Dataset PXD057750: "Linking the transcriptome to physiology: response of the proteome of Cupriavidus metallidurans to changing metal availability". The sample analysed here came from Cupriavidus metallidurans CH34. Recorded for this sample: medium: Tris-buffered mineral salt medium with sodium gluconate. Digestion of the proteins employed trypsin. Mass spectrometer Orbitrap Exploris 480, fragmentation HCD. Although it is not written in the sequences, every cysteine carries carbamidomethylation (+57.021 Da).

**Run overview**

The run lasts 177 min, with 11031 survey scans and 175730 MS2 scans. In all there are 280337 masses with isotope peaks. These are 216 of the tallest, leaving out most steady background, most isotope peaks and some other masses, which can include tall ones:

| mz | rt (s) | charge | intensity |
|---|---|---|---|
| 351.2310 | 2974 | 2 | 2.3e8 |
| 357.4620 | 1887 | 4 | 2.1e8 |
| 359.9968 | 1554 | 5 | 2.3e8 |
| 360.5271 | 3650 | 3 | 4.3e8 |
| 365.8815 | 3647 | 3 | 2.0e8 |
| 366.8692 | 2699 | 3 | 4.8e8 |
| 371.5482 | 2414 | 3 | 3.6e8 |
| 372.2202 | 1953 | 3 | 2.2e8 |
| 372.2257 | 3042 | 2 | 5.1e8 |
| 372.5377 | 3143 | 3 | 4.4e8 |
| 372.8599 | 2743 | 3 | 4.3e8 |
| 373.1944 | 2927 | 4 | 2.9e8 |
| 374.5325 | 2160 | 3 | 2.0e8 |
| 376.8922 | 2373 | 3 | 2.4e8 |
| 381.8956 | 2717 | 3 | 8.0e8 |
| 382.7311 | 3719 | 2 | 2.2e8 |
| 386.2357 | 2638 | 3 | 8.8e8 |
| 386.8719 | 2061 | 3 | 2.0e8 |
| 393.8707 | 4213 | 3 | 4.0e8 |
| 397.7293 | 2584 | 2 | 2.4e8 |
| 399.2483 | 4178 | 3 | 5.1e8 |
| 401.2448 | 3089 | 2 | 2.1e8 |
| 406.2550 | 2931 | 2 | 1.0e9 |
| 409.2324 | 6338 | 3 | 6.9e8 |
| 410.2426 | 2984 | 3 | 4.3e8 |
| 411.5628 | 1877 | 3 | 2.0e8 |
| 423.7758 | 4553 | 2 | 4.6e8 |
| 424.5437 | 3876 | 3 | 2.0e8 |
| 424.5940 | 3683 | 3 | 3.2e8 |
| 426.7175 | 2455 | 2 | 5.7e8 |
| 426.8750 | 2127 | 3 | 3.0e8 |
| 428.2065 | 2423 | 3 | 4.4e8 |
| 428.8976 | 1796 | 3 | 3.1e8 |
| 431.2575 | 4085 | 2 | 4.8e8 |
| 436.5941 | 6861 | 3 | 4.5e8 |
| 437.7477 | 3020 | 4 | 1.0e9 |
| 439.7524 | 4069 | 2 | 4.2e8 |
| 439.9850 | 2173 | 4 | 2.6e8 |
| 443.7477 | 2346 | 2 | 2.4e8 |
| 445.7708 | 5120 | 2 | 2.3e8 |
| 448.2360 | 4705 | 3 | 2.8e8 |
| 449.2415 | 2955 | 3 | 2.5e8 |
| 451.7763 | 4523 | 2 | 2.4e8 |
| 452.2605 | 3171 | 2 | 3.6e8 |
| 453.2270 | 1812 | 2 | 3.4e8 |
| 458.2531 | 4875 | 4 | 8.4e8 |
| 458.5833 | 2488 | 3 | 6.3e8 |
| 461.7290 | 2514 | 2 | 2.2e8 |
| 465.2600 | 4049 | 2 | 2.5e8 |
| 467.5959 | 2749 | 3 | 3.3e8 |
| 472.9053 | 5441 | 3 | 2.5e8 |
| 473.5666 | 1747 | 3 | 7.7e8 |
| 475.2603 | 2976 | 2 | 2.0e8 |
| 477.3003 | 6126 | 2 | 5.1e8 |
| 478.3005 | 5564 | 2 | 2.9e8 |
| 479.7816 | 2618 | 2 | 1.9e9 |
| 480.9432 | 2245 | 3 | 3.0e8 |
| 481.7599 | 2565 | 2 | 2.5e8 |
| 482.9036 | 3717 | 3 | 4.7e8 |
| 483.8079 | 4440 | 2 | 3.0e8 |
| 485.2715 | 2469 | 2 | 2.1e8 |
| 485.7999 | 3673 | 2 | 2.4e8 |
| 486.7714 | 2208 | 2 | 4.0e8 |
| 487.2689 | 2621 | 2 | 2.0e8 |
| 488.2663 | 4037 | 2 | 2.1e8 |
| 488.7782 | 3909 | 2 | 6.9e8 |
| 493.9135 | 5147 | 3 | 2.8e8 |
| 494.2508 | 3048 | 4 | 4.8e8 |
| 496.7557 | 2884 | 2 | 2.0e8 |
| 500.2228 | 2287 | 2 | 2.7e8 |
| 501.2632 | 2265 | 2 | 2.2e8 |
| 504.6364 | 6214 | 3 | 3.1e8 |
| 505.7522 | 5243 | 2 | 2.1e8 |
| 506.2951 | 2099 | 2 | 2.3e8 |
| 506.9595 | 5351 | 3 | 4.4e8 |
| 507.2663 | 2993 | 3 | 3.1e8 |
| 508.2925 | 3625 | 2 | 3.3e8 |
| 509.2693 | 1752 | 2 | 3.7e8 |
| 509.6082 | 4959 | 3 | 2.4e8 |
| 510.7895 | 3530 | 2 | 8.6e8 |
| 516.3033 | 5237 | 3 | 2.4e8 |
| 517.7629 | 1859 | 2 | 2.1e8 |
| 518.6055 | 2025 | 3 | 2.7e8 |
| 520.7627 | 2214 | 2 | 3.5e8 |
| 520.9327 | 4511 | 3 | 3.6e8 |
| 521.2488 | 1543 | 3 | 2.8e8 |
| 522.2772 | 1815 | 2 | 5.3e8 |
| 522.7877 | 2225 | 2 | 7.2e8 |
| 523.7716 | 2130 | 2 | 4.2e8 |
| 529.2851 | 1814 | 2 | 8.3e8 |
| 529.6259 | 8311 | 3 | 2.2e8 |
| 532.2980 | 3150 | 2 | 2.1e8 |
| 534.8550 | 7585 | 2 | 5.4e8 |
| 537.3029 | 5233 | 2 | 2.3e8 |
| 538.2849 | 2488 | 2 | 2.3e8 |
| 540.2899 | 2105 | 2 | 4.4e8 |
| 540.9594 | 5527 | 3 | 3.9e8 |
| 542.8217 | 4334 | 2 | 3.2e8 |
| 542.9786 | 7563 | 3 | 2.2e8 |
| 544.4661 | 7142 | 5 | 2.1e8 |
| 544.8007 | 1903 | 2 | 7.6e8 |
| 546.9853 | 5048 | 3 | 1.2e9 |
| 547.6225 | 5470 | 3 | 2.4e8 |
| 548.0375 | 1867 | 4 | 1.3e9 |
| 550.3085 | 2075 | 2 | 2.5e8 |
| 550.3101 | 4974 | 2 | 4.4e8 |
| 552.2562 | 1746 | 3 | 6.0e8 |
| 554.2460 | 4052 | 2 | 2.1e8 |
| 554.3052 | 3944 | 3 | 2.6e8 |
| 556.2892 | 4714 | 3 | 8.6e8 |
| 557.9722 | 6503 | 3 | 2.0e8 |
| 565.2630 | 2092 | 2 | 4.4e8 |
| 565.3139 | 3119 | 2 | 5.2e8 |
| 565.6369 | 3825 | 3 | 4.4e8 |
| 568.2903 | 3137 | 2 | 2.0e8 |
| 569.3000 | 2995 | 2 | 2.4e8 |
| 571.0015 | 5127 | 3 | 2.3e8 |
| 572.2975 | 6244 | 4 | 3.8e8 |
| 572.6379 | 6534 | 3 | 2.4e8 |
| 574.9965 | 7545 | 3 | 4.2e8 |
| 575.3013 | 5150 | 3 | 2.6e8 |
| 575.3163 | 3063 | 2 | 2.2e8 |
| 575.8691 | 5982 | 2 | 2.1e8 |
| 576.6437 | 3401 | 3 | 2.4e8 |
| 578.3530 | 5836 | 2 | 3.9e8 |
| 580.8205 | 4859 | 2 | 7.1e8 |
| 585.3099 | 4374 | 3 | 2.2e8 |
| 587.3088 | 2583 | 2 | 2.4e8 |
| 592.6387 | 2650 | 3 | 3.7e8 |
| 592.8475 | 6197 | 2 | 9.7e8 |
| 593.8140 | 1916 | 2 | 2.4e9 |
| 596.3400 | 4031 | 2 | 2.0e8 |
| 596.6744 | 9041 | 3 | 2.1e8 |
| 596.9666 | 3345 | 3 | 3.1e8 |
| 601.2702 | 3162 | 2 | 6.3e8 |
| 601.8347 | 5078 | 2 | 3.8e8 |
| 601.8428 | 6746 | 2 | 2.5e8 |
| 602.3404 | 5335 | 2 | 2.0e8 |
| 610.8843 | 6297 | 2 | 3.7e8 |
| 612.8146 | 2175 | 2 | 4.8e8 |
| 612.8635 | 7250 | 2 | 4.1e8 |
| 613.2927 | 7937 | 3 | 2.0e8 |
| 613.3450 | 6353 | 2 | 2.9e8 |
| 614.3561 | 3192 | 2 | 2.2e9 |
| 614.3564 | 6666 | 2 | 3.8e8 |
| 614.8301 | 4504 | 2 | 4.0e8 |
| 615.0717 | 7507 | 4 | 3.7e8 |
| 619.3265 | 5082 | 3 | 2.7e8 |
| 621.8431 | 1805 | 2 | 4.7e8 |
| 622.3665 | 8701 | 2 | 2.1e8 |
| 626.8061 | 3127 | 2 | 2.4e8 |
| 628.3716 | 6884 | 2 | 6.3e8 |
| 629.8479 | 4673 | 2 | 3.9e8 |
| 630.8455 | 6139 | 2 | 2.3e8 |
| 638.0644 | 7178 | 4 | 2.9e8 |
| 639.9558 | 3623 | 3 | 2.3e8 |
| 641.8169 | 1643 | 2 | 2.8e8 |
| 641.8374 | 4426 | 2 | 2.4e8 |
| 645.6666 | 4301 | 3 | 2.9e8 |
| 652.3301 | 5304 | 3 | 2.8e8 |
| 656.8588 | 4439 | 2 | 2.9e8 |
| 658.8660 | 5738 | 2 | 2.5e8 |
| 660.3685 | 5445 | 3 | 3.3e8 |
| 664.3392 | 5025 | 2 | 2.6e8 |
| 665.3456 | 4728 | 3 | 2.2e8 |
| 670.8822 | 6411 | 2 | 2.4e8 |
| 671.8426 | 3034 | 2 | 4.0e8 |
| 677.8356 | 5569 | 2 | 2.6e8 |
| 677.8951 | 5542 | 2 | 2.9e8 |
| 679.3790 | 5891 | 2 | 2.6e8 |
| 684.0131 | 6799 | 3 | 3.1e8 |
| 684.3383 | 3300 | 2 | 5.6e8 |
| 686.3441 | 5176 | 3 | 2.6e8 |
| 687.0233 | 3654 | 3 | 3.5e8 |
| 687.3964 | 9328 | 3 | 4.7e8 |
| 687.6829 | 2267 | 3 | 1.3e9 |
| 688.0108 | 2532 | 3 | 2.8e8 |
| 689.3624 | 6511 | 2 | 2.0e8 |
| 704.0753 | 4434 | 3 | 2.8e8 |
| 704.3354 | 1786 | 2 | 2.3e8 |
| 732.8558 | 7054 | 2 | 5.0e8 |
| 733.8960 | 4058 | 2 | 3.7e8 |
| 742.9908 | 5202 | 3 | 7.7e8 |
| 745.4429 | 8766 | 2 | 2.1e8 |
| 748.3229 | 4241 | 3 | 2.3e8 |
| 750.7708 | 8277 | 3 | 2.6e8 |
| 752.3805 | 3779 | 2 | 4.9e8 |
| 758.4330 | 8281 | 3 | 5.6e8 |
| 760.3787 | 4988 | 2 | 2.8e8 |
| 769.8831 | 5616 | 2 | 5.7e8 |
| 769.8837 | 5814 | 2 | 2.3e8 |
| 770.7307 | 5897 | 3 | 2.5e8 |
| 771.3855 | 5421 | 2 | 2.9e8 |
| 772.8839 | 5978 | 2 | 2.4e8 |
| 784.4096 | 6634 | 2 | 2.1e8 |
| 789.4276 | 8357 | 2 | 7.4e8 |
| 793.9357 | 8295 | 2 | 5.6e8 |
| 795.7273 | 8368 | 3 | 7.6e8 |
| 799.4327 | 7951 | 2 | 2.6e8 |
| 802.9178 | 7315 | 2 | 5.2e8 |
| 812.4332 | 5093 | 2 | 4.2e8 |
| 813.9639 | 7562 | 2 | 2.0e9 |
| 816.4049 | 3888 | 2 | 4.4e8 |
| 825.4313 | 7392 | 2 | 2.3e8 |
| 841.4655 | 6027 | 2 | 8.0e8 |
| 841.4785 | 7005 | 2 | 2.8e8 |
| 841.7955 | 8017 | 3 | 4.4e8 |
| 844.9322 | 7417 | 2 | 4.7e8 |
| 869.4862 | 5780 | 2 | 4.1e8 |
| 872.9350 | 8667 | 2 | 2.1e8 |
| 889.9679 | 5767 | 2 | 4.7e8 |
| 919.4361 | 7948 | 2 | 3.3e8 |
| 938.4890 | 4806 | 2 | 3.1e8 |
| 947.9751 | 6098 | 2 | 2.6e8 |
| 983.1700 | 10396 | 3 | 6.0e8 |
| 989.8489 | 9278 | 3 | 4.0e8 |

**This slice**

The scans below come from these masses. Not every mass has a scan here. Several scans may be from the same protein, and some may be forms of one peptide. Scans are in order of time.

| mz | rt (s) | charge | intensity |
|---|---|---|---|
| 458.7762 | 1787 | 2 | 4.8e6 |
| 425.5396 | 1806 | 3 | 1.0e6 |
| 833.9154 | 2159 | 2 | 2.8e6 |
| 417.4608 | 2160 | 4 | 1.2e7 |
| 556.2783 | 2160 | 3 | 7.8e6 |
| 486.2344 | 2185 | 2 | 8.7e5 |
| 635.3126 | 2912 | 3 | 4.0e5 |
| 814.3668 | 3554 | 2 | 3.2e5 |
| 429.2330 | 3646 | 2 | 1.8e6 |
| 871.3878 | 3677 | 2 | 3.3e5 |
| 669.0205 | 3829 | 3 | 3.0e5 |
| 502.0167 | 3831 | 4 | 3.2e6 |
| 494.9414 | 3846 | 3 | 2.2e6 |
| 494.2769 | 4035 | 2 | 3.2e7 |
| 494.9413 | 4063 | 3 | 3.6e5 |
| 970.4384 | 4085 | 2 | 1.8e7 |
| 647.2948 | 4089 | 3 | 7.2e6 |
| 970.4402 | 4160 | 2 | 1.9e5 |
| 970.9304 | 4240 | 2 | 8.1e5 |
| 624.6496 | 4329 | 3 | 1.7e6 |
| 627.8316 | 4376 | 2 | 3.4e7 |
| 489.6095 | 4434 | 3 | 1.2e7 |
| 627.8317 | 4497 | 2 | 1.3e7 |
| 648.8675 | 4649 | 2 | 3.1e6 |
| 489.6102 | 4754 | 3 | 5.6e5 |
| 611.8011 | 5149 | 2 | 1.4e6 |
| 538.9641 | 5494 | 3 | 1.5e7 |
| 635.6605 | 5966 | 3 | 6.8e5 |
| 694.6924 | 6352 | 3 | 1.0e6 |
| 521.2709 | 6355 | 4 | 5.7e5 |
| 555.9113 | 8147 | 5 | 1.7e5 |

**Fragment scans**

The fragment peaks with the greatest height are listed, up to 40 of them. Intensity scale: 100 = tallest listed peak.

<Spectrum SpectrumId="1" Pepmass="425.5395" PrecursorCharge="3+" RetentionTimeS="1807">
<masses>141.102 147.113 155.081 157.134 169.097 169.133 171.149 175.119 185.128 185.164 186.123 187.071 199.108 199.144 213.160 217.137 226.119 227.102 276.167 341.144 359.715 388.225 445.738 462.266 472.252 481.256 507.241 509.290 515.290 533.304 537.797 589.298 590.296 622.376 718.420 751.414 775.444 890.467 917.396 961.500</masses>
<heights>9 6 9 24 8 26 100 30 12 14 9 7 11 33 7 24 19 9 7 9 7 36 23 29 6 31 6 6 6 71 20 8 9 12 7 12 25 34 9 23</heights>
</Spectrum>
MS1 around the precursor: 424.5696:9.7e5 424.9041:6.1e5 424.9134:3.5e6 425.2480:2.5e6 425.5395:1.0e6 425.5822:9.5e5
Putative peptide: LMIDASHAN[+0.9840]SSK
Confidence in the match: about even, 40%
Other contenders: another sequence or form - about even, 60%
Peaks accounted for:
- 147.113: y(1)
- 507.241: y(5)
- 917.396: y(9)
- 217.137: a(2)

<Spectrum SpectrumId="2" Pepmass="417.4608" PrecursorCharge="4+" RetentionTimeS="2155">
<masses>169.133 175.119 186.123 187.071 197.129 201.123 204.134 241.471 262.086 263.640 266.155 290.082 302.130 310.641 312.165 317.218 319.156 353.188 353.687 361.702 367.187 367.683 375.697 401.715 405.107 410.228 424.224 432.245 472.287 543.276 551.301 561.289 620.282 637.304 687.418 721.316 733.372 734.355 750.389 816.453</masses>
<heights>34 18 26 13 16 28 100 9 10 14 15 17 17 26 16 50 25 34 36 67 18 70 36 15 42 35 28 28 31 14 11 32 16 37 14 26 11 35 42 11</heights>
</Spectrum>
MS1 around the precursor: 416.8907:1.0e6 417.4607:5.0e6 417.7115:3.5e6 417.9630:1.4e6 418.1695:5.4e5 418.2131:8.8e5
Putative peptide: KHENQIPVCEDIGK
Confidence in the match: almost certain, 99%
Other contenders: none in contention
Peaks accounted for:
- 204.134: y(2)
- 317.218: y(3)
- 432.245: y(4)
- 561.289: y(5)
- 721.316: y(6)
- 637.304: b(5)
- 319.156: b(5)++
- 750.389: b(6)
- 375.697: b(6)++
- 424.224: b(7)++
- 186.123: y(2)-H2O
- 543.276: y(5)-H2O
- 620.282: b(5)-NH3
- 310.641: b(5)-NH3++
- 367.187: b(6)-NH3++
- 169.133: int(PV-CO)
- 197.129: int(PV)
- 262.086: int(CE-CO)
- 290.082: int(CE)
- 405.107: int(CED)

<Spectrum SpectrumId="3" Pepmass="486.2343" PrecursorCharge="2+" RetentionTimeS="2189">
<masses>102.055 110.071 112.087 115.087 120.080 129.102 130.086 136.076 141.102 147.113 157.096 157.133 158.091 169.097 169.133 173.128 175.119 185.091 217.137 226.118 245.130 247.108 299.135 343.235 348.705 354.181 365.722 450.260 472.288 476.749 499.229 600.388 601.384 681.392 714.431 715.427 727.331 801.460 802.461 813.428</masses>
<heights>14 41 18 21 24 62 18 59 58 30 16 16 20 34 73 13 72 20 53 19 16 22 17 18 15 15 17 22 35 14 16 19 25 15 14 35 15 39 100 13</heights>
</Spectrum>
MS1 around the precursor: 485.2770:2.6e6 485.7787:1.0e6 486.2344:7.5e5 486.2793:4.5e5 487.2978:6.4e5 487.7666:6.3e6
Putative peptide: LMIDASHAN
Confidence in the match: less likely, 25%
Other contenders: another sequence or form - more likely than not, 75%
Peaks accounted for:
- 499.229: y(5)
- 727.331: y(7)
- 245.130: b(2)
- 217.137: a(2)
- 110.071: immonium H

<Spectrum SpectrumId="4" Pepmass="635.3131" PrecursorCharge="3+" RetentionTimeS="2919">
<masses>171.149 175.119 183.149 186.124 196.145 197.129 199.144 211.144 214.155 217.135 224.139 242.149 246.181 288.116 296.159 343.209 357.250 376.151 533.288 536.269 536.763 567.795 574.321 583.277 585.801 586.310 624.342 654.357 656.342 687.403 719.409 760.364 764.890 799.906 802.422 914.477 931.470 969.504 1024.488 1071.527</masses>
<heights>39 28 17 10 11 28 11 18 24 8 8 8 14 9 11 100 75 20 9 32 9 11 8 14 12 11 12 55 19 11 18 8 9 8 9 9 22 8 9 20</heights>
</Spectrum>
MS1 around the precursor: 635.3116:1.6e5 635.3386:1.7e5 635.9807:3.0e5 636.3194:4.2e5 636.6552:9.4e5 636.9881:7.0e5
Putative peptide: QLASEIM[+15.9949]M[+15.9949]EGKPVDPAR
Confidence in the match: highly likely, 90%
Other contenders: none in contention
Peaks accounted for:
- 175.119: y(1)
- 343.209: y(3)
- 654.357: y(6)
- 242.149: b(2)
- 224.139: b(2)-H2O
- 296.159: b(3)-NH3
- 624.342: b(6)-H2O
- 214.155: a(2)
- 288.116: int(ASE)

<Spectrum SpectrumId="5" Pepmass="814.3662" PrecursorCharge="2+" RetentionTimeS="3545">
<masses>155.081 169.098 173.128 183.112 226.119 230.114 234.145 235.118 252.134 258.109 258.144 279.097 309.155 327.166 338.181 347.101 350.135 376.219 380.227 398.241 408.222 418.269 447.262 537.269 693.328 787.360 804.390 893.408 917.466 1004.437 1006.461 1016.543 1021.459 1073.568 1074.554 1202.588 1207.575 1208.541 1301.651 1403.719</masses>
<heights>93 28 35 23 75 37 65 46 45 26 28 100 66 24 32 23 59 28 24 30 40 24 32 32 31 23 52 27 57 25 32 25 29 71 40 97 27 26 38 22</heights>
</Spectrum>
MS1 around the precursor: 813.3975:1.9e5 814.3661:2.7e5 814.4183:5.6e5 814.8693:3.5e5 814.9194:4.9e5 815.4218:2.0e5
Putative peptide: YDAASVQEACDAISK
Confidence in the match: almost certain, 99%
Other contenders: none in contention
Peaks accounted for:
- 234.145: y(2)
- 418.269: y(4)
- 693.328: y(6)
- 893.408: y(8)
- 1021.459: y(9)
- 1207.575: y(11)
- 279.097: b(2)
- 350.135: b(3)
- 1004.437: y(9)-NH3
- 230.114: int(AAS)
- 258.109: int(DAA)
- 258.144: int(ASV)
- 347.101: int(ACD)

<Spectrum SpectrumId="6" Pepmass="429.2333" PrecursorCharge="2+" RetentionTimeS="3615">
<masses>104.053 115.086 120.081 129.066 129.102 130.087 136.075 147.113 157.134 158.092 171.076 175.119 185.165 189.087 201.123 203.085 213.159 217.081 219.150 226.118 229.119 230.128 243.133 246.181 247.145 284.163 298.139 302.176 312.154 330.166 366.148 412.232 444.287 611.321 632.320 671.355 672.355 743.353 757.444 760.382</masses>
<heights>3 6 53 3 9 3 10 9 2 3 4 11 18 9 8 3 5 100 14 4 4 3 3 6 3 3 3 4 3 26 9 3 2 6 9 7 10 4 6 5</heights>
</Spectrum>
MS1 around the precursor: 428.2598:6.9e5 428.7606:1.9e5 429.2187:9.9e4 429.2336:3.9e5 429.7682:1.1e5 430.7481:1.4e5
Putative peptide: FVMAYVK
Confidence in the match: more likely than not, 75%
Other contenders: another sequence or form - less likely, 25%
Peaks accounted for:
- 147.113: y(1)
- 246.181: y(2)
- 611.321: y(5)
- 247.145: b(2)
- 129.102: y(1)-H2O
- 130.087: y(1)-NH3
- 219.150: a(2)
- 366.148: int(MAY)
- 104.053: immonium M
- 120.081: immonium F
- 136.075: immonium Y

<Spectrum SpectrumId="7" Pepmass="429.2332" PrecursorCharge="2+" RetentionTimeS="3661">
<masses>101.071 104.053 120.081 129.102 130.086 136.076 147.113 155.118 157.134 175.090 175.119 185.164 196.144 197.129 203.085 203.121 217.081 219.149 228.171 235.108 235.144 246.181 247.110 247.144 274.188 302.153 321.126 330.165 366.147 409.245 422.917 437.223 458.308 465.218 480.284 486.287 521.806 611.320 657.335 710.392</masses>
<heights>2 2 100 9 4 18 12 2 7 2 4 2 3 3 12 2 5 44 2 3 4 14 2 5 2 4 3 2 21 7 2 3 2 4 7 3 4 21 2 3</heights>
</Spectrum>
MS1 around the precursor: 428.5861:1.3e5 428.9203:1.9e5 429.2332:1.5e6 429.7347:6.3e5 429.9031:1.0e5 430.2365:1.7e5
Putative peptide: FVMAYVK
Confidence in the match: almost certain, 99%
Other contenders: none in contention
Peaks accounted for:
- 147.113: y(1)
- 246.181: y(2)
- 409.245: y(3)
- 480.284: y(4)
- 611.320: y(5)
- 710.392: y(6)
- 247.144: b(2)
- 129.102: y(1)-H2O
- 130.086: y(1)-NH3
- 228.171: y(2)-H2O
- 219.149: a(2)
- 175.090: int(MA-CO)
- 203.085: int(MA)
- 235.108: int(AY)
- 302.153: int(VMA)
- 366.147: int(MAY)
- 465.218: int(VMAY)
- 104.053: immonium M
- 120.081: immonium F
- 136.076: immonium Y

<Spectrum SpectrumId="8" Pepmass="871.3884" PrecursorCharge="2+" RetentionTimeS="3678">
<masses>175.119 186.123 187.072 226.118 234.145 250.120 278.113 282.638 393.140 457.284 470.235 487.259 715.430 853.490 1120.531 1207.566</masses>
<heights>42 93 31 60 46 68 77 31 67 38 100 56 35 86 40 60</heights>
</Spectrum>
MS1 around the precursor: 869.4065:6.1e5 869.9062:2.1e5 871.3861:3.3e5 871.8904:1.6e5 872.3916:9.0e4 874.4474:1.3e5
Compared with scan 5, the neutral mass is about 114.04 Da heavier. The peaks in common include scan 5's y(2) and y(11). Moved by the same mass: scan 5's b(2) to 393.140 (b(3) here).
Putative peptide: NYDAASVQEACDAISK
Confidence in the match: highly likely, 90%
Other contenders: none in contention
Peaks accounted for:
- 234.145: y(2)
- 1120.531: y(10)
- 1207.566: y(11)
- 278.113: b(2)
- 393.140: b(3)
- 250.120: a(2)

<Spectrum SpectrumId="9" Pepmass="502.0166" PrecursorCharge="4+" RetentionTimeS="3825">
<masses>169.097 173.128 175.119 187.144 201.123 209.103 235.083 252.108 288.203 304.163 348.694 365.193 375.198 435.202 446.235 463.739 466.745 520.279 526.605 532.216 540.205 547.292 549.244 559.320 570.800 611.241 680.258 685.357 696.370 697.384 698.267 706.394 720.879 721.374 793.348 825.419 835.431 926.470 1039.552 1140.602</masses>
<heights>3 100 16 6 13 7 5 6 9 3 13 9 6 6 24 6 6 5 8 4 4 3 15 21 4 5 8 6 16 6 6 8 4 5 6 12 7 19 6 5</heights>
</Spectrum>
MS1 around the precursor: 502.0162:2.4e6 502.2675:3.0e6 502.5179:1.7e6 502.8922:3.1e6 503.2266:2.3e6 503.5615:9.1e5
Putative peptide: SLINHAGTATLTEHLAAER
Confidence in the match: almost certain, 99%
Other contenders: none in contention
Peaks accounted for:
- 175.119: y(1)
- 304.163: y(2)
- 375.198: y(3)
- 446.235: y(4)
- 559.320: y(5)
- 348.694: y(6)++
- 825.419: y(7)
- 926.470: y(8)
- 463.739: y(8)++
- 1039.552: y(9)
- 520.279: y(9)++
- 1140.602: y(10)
- 570.800: y(10)++
- 685.357: y(13)++
- 720.879: y(14)++
- 526.605: y(15)+++
- 201.123: b(2)
- 547.292: b(5)-H2O
- 173.128: a(2)
- 209.103: int(HA)
- 252.108: int(NH)
- 365.193: int(INH)
Probably co-isolated: DSEHAASLFNMER (3+), giving y(3) 435.202, b(5) 540.205, y(4) 549.244, b(6) 611.241

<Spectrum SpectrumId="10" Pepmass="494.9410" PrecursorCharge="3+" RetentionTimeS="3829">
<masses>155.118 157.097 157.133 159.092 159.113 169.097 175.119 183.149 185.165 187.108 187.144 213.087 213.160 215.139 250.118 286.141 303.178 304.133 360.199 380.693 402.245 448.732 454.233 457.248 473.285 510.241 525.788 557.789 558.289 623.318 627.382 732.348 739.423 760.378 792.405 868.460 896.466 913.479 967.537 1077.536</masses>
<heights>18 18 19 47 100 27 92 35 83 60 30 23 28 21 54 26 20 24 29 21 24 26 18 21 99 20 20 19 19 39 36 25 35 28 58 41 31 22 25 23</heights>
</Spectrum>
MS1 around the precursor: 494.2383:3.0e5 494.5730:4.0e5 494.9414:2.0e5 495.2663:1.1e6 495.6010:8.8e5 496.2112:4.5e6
Putative peptide: IVGVM[+15.9949]VESHLVAGR
Confidence in the match: almost certain, 99%
Other contenders: none in contention
Peaks accounted for:
- 175.119: y(1)
- 303.178: y(3)
- 402.245: y(4)
- 739.423: y(7)
- 868.460: y(8)
- 967.537: y(9)
- 557.789: y(10)++
- 457.248: y(13)+++
- 213.160: b(2)
- 525.788: y(10)-CH4SO++
- 185.165: a(2)
- 304.133: int(GVM[+15.9949])
- 558.289: y(10)++ 13C

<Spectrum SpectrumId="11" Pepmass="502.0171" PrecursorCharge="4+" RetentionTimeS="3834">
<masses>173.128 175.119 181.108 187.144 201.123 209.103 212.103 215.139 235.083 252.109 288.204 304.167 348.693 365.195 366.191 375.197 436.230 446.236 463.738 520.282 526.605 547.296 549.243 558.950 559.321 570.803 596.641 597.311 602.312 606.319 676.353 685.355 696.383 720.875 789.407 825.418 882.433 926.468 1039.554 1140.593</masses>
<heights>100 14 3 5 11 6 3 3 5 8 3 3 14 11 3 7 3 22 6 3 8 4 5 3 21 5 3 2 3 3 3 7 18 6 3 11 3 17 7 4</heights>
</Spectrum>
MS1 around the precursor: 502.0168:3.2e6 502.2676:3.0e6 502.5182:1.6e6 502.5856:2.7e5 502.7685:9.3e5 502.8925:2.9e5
The same precursor as scan 9 and at about the same time. The peaks in common include that scan's y(8)++, y(9), y(9)++, y(10), y(10)++, y(13)++, y(14)++ and y(15)+++.
Putative peptide: SLINHAGTATLTEHLAAER
Confidence in the match: almost certain, 99%
Other contenders: none in contention
Peaks accounted for:
- 175.119: y(1)
- 304.167: y(2)
- 375.197: y(3)
- 446.236: y(4)
- 559.321: y(5)
- 696.383: y(6)
- 348.693: y(6)++
- 825.418: y(7)
- 926.468: y(8)
- 463.738: y(8)++
- 1039.554: y(9)
- 520.282: y(9)++
- 1140.593: y(10)
- 570.803: y(10)++
- 606.319: y(11)++
- 685.355: y(13)++
- 720.875: y(14)++
- 789.407: y(15)++
- 526.605: y(15)+++
- 602.312: y(17)+++
- 201.123: b(2)
- 597.311: y(11)-H2O++
- 547.296: b(5)-H2O
- 173.128: a(2)
- 181.108: int(HA-CO)
- 187.144: int(TL-CO)
- 209.103: int(HA)
- 215.139: int(TL)
- 252.109: int(NH)
- 365.195: int(INH)
- 436.230: int(INHA)

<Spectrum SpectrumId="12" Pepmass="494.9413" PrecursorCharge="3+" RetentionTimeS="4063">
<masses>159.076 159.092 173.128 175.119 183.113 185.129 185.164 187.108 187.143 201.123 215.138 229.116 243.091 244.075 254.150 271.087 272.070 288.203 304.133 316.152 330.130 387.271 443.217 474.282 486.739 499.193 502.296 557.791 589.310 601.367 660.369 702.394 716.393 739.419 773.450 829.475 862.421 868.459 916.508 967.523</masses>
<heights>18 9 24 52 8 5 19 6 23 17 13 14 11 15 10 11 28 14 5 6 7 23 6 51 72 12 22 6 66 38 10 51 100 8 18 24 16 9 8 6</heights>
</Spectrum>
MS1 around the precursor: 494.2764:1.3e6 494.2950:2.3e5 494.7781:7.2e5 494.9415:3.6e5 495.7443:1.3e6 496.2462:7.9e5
The same precursor as scan 10, but 4 min later. Shared peaks include scan 10's y(1), y(7), y(8), y(9) and y(10)++.
Putative peptide: IVGVM[+15.9949]VESHLVAGR
Confidence in the match: highly likely, 90%
Other contenders: none in contention
Peaks accounted for:
- 175.119: y(1)
- 739.419: y(7)
- 868.459: y(8)
- 967.523: y(9)
- 557.791: y(10)++
- 185.164: a(2)
Probably co-isolated: QCIDWLR (2+), giving y(2) 288.203, y(3) 474.282, y(4) 589.310, y(5) 702.394, y(6) 862.421

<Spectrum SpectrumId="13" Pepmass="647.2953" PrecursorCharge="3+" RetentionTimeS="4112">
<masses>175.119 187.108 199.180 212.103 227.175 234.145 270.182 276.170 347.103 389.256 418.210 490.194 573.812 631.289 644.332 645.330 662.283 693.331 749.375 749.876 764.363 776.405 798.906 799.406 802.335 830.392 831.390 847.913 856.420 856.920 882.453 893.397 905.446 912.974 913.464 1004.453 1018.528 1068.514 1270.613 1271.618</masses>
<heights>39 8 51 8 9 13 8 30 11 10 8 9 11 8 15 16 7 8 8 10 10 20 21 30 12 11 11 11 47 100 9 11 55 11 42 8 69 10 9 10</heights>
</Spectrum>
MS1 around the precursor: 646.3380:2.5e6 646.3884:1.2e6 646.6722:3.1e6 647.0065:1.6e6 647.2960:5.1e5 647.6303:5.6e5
Relative to scan 5, this peptide measures about 312.15 Da heavier. Recurring here: scan 5's y(2), y(6) and y(8). Shifted by that mass: that scan's b(3) to 662.283 (b(6) here).
Putative peptide: TPNYDAASVQEACDAISK
Confidence in the match: highly likely, 90%
Other contenders: none in contention
Peaks accounted for:
- 234.145: y(2)
- 693.331: y(6)
- 764.363: y(7)
- 893.397: y(8)
- 662.283: b(6)
- 1004.453: y(9)-NH3
- 631.289: y(12)-NH3++
- 802.335: b(8)-H2O

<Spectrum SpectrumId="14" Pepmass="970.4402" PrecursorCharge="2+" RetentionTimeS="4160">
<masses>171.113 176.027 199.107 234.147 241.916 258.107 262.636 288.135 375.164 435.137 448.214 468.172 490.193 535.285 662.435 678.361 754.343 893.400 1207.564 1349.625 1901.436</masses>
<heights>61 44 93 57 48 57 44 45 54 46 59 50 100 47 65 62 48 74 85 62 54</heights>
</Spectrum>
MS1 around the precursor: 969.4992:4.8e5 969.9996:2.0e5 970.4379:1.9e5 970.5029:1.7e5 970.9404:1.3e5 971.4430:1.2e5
Relative to scan 5, this peptide measures about 312.15 Da heavier. Recurring here: scan 5's y(2), y(8) and y(11).
Putative peptide: TPNYDAASVQEACDAISK
Confidence in the match: highly likely, 90%
Other contenders: none in contention
Peaks accounted for:
- 234.147: y(2)
- 893.400: y(8)
- 1207.564: y(11)
- 1349.625: y(13)
- 199.107: b(2)
- 171.113: a(2)
- 258.107: int(DAA)
- 375.164: int(PNY)
- 490.193: int(PNYD)

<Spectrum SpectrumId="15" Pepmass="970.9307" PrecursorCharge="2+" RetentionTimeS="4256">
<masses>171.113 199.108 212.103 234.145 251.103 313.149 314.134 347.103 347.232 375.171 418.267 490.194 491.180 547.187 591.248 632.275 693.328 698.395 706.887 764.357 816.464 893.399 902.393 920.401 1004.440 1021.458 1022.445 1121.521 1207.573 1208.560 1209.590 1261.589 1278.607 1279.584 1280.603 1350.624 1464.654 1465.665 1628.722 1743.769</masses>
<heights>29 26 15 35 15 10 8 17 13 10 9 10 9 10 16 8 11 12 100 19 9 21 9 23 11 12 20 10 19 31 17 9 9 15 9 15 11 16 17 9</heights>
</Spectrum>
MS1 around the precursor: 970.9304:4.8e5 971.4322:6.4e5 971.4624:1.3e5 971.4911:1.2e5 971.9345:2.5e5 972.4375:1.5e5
Compared with scan 14, this peptide measures about 0.98 Da heavier. Shared peaks include scan 14's b(2), y(2) and y(8). Moved by the same mass: scan 14's y(11) to 1208.560, y(13) to 1350.624.
Putative peptide: TPNYDAASVQ[+0.9840]EACDAISK
Confidence in the match: highly likely, 95%
Other contenders: none in contention
Peaks accounted for:
- 234.145: y(2)
- 347.232: y(3)
- 418.267: y(4)
- 693.328: y(6)
- 764.357: y(7)
- 893.399: y(8)
- 1022.445: y(9)
- 1121.521: y(10)
- 1208.560: y(11)
- 1279.584: y(12)
- 1350.624: y(13)
- 1465.665: y(14)
- 1628.722: y(15)
- 920.401: y(17)++
- 199.108: b(2)
- 313.149: b(3)
- 591.248: b(5)
- 1004.440: y(9)-H2O
- 1261.589: y(12)-H2O
- 902.393: b(9)-NH3
- 171.113: a(2)
- 212.103: int(PN)
- 347.103: int(ACD)
- 490.194: int(PNYD)

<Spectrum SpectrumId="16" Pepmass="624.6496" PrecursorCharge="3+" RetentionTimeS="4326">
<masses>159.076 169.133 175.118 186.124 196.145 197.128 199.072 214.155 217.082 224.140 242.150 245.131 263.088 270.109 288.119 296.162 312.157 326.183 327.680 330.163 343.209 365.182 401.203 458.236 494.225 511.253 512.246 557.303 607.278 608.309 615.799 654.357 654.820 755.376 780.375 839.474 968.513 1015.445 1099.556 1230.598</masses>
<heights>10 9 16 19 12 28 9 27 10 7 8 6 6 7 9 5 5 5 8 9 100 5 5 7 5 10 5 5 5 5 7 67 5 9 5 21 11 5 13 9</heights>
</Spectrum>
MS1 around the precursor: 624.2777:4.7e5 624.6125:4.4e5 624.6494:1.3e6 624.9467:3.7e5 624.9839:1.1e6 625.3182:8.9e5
Compared with scan 4, the neutral mass is about 31.99 Da lighter. Shared peaks include that scan's b(2), y(1), y(3) and y(6).
Putative peptide: QLASEIMMEGKPVDPAR
Confidence in the match: almost certain, 99%
Other contenders: none in contention
Peaks accounted for:
- 175.118: y(1)
- 343.209: y(3)
- 458.236: y(4)
- 557.303: y(5)
- 654.357: y(6)
- 327.680: y(6)++
- 839.474: y(8)
- 968.513: y(9)
- 1099.556: y(10)
- 1230.598: y(11)
- 615.799: y(11)++
- 780.375: y(14)++
- 242.150: b(2)
- 326.183: y(3)-NH3
- 224.140: b(2)-H2O
- 296.162: b(3)-NH3
- 511.253: b(5)-H2O
- 755.376: b(7)-H2O
- 214.155: a(2)
- 159.076: int(AS)
- 169.133: int(PV-CO)
- 186.124: int(GK)
- 197.128: int(PV)
- 199.072: int(SE-H2O)
- 217.082: int(SE)
- 245.131: int(IM)
- 263.088: int(MM)
- 270.109: int(ASE-H2O)
- 288.119: int(ASE)
- 312.157: int(PVD)
- 330.163: int(SEI)
- 401.203: int(LASE)

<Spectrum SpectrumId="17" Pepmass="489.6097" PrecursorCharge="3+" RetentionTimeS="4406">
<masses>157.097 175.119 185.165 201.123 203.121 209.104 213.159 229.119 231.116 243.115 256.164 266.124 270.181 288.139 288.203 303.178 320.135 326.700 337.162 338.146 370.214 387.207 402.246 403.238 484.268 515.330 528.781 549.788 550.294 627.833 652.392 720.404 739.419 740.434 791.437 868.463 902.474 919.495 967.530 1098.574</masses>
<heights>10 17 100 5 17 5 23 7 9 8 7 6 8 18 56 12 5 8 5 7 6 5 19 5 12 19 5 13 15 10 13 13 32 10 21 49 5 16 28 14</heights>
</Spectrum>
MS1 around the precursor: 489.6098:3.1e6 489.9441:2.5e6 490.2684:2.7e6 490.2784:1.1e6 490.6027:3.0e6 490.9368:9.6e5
Against scan 10, this peptide measures about 15.99 Da lighter. Shared peaks include that scan's b(2), y(1), y(3), y(4), y(7), y(8) and y(9). Moved by the same mass, divided by the ion's charge: that scan's y(10)++ to 549.788.
Putative peptide: IVGVMVESHLVAGR
Confidence in the match: almost certain, 99%
Other contenders: none in contention
Peaks accounted for:
- 175.119: y(1)
- 303.178: y(3)
- 402.246: y(4)
- 515.330: y(5)
- 652.392: y(6)
- 326.700: y(6)++
- 739.419: y(7)
- 370.214: y(7)++
- 868.463: y(8)
- 967.530: y(9)
- 484.268: y(9)++
- 1098.574: y(10)
- 549.788: y(10)++
- 627.833: y(12)++
- 213.159: b(2)
- 270.181: b(3)
- 185.165: a(2)
- 157.097: int(VG)
- 201.123: int(VE-CO)
- 203.121: int(VM-CO)
- 229.119: int(VE)
- 231.116: int(VM)
- 256.164: int(VGV)
- 288.139: int(GVM)
- 387.207: int(VGVM)
- 550.294: y(10)++ 13C

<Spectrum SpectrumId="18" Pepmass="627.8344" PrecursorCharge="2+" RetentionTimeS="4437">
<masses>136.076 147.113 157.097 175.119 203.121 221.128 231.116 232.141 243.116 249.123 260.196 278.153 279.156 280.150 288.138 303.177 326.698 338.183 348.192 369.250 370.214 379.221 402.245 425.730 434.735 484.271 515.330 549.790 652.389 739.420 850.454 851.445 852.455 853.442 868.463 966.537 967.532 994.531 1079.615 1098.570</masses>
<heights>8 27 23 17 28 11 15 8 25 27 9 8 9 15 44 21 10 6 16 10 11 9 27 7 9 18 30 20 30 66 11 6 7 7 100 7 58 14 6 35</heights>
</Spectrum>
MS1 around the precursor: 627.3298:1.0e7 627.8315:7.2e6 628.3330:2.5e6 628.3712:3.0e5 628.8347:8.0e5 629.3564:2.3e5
Relative to scan 17, the neutral mass is about 212.15 Da lighter. The peaks in common include that scan's y(6)++, y(7), y(7)++, y(8), y(9), y(9)++, y(10) and y(10)++.
Putative peptide: GVMVESHLVAGR
Confidence in the match: almost certain, 99%
Other contenders: none in contention
Peaks accounted for:
- 175.119: y(1)
- 232.141: y(2)
- 303.177: y(3)
- 402.245: y(4)
- 515.330: y(5)
- 652.389: y(6)
- 326.698: y(6)++
- 739.420: y(7)
- 370.214: y(7)++
- 868.463: y(8)
- 434.735: y(8)++
- 967.532: y(9)
- 484.271: y(9)++
- 1098.570: y(10)
- 549.790: y(10)++
- 157.097: b(2)
- 288.138: b(3)
- 850.454: y(8)-H2O
- 425.730: y(8)-H2O++
- 203.121: int(VM-CO)
- 231.116: int(VM)
- 338.183: int(SHL)

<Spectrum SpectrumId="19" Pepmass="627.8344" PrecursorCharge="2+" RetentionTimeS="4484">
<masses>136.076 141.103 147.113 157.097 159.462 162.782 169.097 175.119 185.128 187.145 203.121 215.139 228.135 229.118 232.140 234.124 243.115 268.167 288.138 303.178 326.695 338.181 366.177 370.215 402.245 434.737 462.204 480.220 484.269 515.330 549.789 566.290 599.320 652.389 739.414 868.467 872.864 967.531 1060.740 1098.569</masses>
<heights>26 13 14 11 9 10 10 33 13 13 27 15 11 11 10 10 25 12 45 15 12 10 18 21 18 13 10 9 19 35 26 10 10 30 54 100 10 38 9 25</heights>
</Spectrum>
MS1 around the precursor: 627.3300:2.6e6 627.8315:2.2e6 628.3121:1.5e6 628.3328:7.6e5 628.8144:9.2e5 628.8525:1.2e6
Same precursor as scan 18. Shared peaks include that scan's y(7), y(7)++, y(8), y(8)++, y(9), y(9)++, y(10) and y(10)++.
Putative peptide: GVMVESHLVAGR
Confidence in the match: almost certain, 99%
Other contenders: none in contention
Peaks accounted for:
- 175.119: y(1)
- 232.140: y(2)
- 303.178: y(3)
- 402.245: y(4)
- 515.330: y(5)
- 652.389: y(6)
- 326.695: y(6)++
- 739.414: y(7)
- 370.215: y(7)++
- 868.467: y(8)
- 434.737: y(8)++
- 967.531: y(9)
- 484.269: y(9)++
- 1098.569: y(10)
- 549.789: y(10)++
- 599.320: y(11)++
- 157.097: b(2)
- 288.138: b(3)
- 228.135: int(VAG)
- 229.118: int(VE)
- 338.181: int(SHL)

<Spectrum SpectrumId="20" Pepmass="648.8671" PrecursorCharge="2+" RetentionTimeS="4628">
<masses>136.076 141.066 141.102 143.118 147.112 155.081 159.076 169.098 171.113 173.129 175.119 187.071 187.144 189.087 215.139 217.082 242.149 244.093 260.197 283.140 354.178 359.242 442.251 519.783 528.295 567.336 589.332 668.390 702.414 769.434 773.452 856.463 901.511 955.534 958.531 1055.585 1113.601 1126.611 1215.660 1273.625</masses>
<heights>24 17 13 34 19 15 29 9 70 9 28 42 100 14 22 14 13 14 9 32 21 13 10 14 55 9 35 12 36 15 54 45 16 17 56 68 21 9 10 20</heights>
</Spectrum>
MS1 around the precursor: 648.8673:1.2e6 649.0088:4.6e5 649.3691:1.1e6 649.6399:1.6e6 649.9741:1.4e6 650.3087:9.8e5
Putative peptide: VAAPGQALTEALR
Confidence in the match: almost certain, 99%
Other contenders: none in contention
Peaks accounted for:
- 175.119: y(1)
- 359.242: y(3)
- 589.332: y(5)
- 702.414: y(6)
- 773.452: y(7)
- 901.511: y(8)
- 958.531: y(9)
- 1055.585: y(10)
- 528.295: y(10)++
- 1126.611: y(11)
- 171.113: b(2)
- 242.149: b(3)
- 442.251: y(8)-H2O++
- 519.783: y(10)-NH3++
- 143.118: a(2)
- 141.102: int(AP-CO)
- 155.081: int(PG)
- 169.098: int(AP)
- 187.144: int(LT-CO)
- 215.139: int(LT)
- 283.140: int(PGQ)
- 354.178: int(APGQ)
Probably co-isolated: GEADGMICGTVSTTAAHLR (3+), giving b(2) 187.071, y(5) 567.336, y(7) 769.434, y(8) 856.463, y(9) 955.534, y(11) 1113.601, y(12) 1273.625

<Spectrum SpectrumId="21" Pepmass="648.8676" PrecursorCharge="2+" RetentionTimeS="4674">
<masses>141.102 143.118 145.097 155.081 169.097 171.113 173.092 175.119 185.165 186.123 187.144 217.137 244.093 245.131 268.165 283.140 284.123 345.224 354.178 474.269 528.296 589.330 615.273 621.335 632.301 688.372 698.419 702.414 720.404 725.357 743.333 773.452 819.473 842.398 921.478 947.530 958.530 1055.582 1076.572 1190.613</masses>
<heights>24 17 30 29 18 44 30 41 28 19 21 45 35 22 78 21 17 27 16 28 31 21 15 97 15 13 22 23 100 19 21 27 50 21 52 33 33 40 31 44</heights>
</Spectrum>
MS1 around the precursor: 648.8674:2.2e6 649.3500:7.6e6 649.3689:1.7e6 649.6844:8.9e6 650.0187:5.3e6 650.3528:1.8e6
Same precursor as scan 20. The peaks in common include scan 20's b(2), y(1), y(5), y(6), y(7), y(9), y(10) and y(10)++.
Putative peptide: VAAPGQALTEALR
Confidence in the match: almost certain, 99%
Other contenders: none in contention
Peaks accounted for:
- 175.119: y(1)
- 589.330: y(5)
- 702.414: y(6)
- 773.452: y(7)
- 958.530: y(9)
- 1055.582: y(10)
- 528.296: y(10)++
- 171.113: b(2)
- 143.118: a(2)
- 283.140: int(PGQ)
- 354.178: int(APGQ)

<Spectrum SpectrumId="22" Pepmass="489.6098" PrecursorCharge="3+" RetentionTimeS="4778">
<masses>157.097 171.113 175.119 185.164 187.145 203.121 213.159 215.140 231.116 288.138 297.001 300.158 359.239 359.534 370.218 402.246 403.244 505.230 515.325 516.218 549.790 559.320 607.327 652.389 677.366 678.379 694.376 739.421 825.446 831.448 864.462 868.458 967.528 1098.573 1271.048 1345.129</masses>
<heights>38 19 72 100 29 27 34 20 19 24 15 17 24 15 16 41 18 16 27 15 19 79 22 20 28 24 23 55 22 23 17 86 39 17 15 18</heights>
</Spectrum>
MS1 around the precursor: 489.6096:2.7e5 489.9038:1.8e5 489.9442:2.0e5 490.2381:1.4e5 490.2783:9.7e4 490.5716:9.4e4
The same precursor as scan 17, but 6 min later. The peaks in common include scan 17's y(5), y(6), y(7), y(7)++, y(8), y(9), y(10) and y(10)++.
Putative peptide: IVGVMVESHLVAGR
Confidence in the match: almost certain, 99%
Other contenders: none in contention
Peaks accounted for:
- 175.119: y(1)
- 402.246: y(4)
- 515.325: y(5)
- 652.389: y(6)
- 739.421: y(7)
- 370.218: y(7)++
- 868.458: y(8)
- 967.528: y(9)
- 1098.573: y(10)
- 549.790: y(10)++
- 677.366: y(13)++
- 213.159: b(2)
- 185.164: a(2)
- 157.097: int(VG)
- 171.113: int(VA)
- 203.121: int(VM-CO)
- 231.116: int(VM)
- 288.138: int(GVM)

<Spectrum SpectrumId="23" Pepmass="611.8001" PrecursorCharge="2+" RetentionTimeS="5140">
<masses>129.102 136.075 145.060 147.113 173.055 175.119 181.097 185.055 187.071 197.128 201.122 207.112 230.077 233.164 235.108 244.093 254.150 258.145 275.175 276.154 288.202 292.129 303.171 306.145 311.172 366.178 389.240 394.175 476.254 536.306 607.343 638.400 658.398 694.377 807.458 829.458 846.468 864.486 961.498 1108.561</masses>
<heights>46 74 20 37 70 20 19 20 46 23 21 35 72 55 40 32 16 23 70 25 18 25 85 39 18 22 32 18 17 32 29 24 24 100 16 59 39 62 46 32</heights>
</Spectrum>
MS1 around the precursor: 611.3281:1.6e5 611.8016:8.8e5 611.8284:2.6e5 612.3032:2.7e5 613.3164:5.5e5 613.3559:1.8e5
Putative peptide: DGGEGISAFLEK
Confidence in the match: almost certain, 99%
Other contenders: none in contention
Peaks accounted for:
- 147.113: y(1)
- 276.154: y(2)
- 389.240: y(3)
- 536.306: y(4)
- 607.343: y(5)
- 694.377: y(6)
- 807.458: y(7)
- 864.486: y(8)
- 173.055: b(2)
- 230.077: b(3)
- 129.102: y(1)-H2O
- 258.145: y(2)-H2O
- 846.468: y(8)-H2O
- 145.060: a(2)
- 244.093: int(GGE)
- 306.145: int(SAF)

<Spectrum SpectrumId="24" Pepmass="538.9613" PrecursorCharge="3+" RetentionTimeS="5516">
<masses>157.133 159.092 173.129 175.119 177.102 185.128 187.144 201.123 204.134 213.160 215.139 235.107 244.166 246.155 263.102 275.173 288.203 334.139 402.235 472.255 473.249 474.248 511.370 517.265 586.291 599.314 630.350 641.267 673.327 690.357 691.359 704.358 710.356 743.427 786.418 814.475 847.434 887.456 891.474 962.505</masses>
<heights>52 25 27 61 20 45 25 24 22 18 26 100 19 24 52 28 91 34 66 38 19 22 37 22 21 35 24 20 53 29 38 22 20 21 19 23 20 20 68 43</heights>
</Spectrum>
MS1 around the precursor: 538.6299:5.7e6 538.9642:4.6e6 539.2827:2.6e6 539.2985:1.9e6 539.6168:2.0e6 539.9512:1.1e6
Putative peptide: VDSTLVLTISNPEAR
Confidence in the match: almost certain, 99%
Other contenders: none in contention
Peaks accounted for:
- 175.119: y(1)
- 246.155: y(2)
- 472.255: y(4)
- 586.291: y(5)
- 673.327: y(6)
- 786.418: y(7)
- 887.456: y(8)
Probably co-isolated: DFALLDPTGK (2+), giving y(2) 204.134, b(2) 263.102, b(3) 334.139, y(4) 402.235, y(5) 517.265, y(6) 630.350, y(7) 743.427

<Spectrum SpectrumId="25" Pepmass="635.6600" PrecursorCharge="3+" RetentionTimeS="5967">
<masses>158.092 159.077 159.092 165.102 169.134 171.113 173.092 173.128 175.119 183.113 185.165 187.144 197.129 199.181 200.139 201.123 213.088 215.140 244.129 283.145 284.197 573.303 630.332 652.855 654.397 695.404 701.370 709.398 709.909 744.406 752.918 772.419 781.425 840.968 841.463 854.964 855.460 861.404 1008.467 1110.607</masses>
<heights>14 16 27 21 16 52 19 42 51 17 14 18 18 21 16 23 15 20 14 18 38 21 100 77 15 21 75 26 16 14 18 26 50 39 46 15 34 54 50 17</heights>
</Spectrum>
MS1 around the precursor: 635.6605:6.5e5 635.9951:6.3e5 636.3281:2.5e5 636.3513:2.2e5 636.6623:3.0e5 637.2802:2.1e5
Putative peptide: AVILTGADGVFCAGGNLNR
Confidence in the match: highly likely, 90%
Other contenders: none in contention
Peaks accounted for:
- 175.119: y(1)
- 630.332: y(6)
- 701.370: y(7)
- 861.404: y(8)
- 1008.467: y(9)
- 171.113: b(2)
- 284.197: b(3)
- 158.092: y(1)-NH3

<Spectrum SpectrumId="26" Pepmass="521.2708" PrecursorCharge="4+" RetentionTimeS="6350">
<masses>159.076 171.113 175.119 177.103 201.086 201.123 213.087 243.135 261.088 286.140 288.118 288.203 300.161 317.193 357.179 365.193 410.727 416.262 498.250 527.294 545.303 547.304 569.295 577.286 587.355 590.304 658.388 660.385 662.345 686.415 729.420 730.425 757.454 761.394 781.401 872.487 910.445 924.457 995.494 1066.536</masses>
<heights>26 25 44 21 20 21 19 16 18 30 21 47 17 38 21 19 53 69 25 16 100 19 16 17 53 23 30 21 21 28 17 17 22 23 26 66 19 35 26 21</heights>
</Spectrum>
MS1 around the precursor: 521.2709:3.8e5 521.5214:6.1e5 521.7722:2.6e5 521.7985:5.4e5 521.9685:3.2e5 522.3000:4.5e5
Putative peptide: NALHPDIYAASAEALEVAAR
Confidence in the match: almost certain, 99%
Other contenders: none in contention
Peaks accounted for:
- 175.119: y(1)
- 317.193: y(3)
- 416.262: y(4)
- 545.303: y(5)
- 658.388: y(6)
- 729.420: y(7)
- 761.394: b(7)
- 924.457: b(8)
- 995.494: b(9)
- 498.250: b(9)++
- 1066.536: b(10)
- 577.286: b(11)++
- 527.294: y(5)-H2O
- 910.445: b(18)-NH3++
- 159.076: int(AS)
- 201.086: int(AE)
- 213.087: int(PD)
- 243.135: int(LE)
- 288.118: int(SAE)
Probably co-isolated: GIDAVLADLR (2+), giving b(2) 171.113, b(3) 286.140, y(2) 288.203, b(4) 357.179, y(5) 587.355, y(6) 686.415, y(7) 757.454, y(8) 872.487

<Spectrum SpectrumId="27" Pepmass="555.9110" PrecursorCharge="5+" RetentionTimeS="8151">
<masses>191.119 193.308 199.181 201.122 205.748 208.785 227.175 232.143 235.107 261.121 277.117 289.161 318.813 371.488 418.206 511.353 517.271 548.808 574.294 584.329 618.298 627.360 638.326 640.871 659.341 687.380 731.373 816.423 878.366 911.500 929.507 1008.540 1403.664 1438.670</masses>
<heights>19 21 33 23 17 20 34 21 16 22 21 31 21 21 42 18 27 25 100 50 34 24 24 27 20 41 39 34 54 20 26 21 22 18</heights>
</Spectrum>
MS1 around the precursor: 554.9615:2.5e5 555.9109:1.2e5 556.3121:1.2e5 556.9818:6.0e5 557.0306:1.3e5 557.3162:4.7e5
Putative peptide: unassigned

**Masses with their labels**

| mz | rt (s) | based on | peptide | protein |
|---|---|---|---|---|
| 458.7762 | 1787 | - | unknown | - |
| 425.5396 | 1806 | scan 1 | LMIDASHAN[+0.9840]SSK (only a guess) | aroG, if the peptide is right |
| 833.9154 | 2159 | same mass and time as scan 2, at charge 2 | KHENQIPVCEDIGK | aroG |
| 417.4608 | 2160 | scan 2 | KHENQIPVCEDIGK | aroG |
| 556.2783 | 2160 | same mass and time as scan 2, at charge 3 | KHENQIPVCEDIGK | aroG |
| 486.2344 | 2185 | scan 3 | LMIDASHAN (only a guess) | aroG, if the peptide is right |
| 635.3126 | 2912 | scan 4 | QLASEIM[+15.9949]M[+15.9949]EGKPVDPAR | paaG |
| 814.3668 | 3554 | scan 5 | YDAASVQEACDAISK | aroG |
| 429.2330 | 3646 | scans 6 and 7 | FVMAYVK | paaG |
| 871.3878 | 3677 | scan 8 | NYDAASVQEACDAISK | aroG |
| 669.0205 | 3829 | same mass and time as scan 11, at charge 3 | SLINHAGTATLTEHLAAER | paaG |
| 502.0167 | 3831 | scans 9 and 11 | SLINHAGTATLTEHLAAER | paaG |
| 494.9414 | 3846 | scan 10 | IVGVM[+15.9949]VESHLVAGR | aroG |
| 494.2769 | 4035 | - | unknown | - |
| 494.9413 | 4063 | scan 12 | IVGVM[+15.9949]VESHLVAGR | aroG |
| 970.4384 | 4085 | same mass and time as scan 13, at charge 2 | TPNYDAASVQEACDAISK | aroG |
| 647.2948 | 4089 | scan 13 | TPNYDAASVQEACDAISK | aroG |
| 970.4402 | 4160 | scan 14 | TPNYDAASVQEACDAISK | aroG |
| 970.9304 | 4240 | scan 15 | TPNYDAASVQ[+0.9840]EACDAISK | aroG |
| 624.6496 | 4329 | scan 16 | QLASEIMMEGKPVDPAR | paaG |
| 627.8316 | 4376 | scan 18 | GVMVESHLVAGR | aroG |
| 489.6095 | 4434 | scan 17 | IVGVMVESHLVAGR | aroG |
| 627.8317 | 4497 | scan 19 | GVMVESHLVAGR | aroG |
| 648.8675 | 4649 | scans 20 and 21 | VAAPGQALTEALR | paaG |
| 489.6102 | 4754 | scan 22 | IVGVMVESHLVAGR | aroG |
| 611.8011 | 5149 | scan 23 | DGGEGISAFLEK | paaG |
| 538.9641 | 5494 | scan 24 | VDSTLVLTISNPEAR | paaG |
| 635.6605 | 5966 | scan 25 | AVILTGADGVFCAGGNLNR | paaG |
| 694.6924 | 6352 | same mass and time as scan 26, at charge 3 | NALHPDIYAASAEALEVAAR | paaG |
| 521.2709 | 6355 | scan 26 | NALHPDIYAASAEALEVAAR | paaG |
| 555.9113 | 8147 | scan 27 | unknown | - |

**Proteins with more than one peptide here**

- Scans 2, 5, 8, 10, 12, 13, 14, 15, 17, 18, 19 and 22: 6 peptides of Phospho-2-dehydro-3-deoxyheptonate aldolase (aroG, Q1LPQ1). These scans cover residues 238-255, 274-287 and 296-309 of its 359 residues. Scans 1 and 3 may belong here too.
- Scans 4, 7, 9, 11, 16, 20, 21, 23, 24, 25 and 26: 8 peptides of Acyl-CoA hydratase (paaG, Q1LPR7). These scans cover residues 10-44, 50-68, 131-137, 157-173, 183-195, 213-231 and 242-253 of its 259 residues. Scan 6 may belong here too.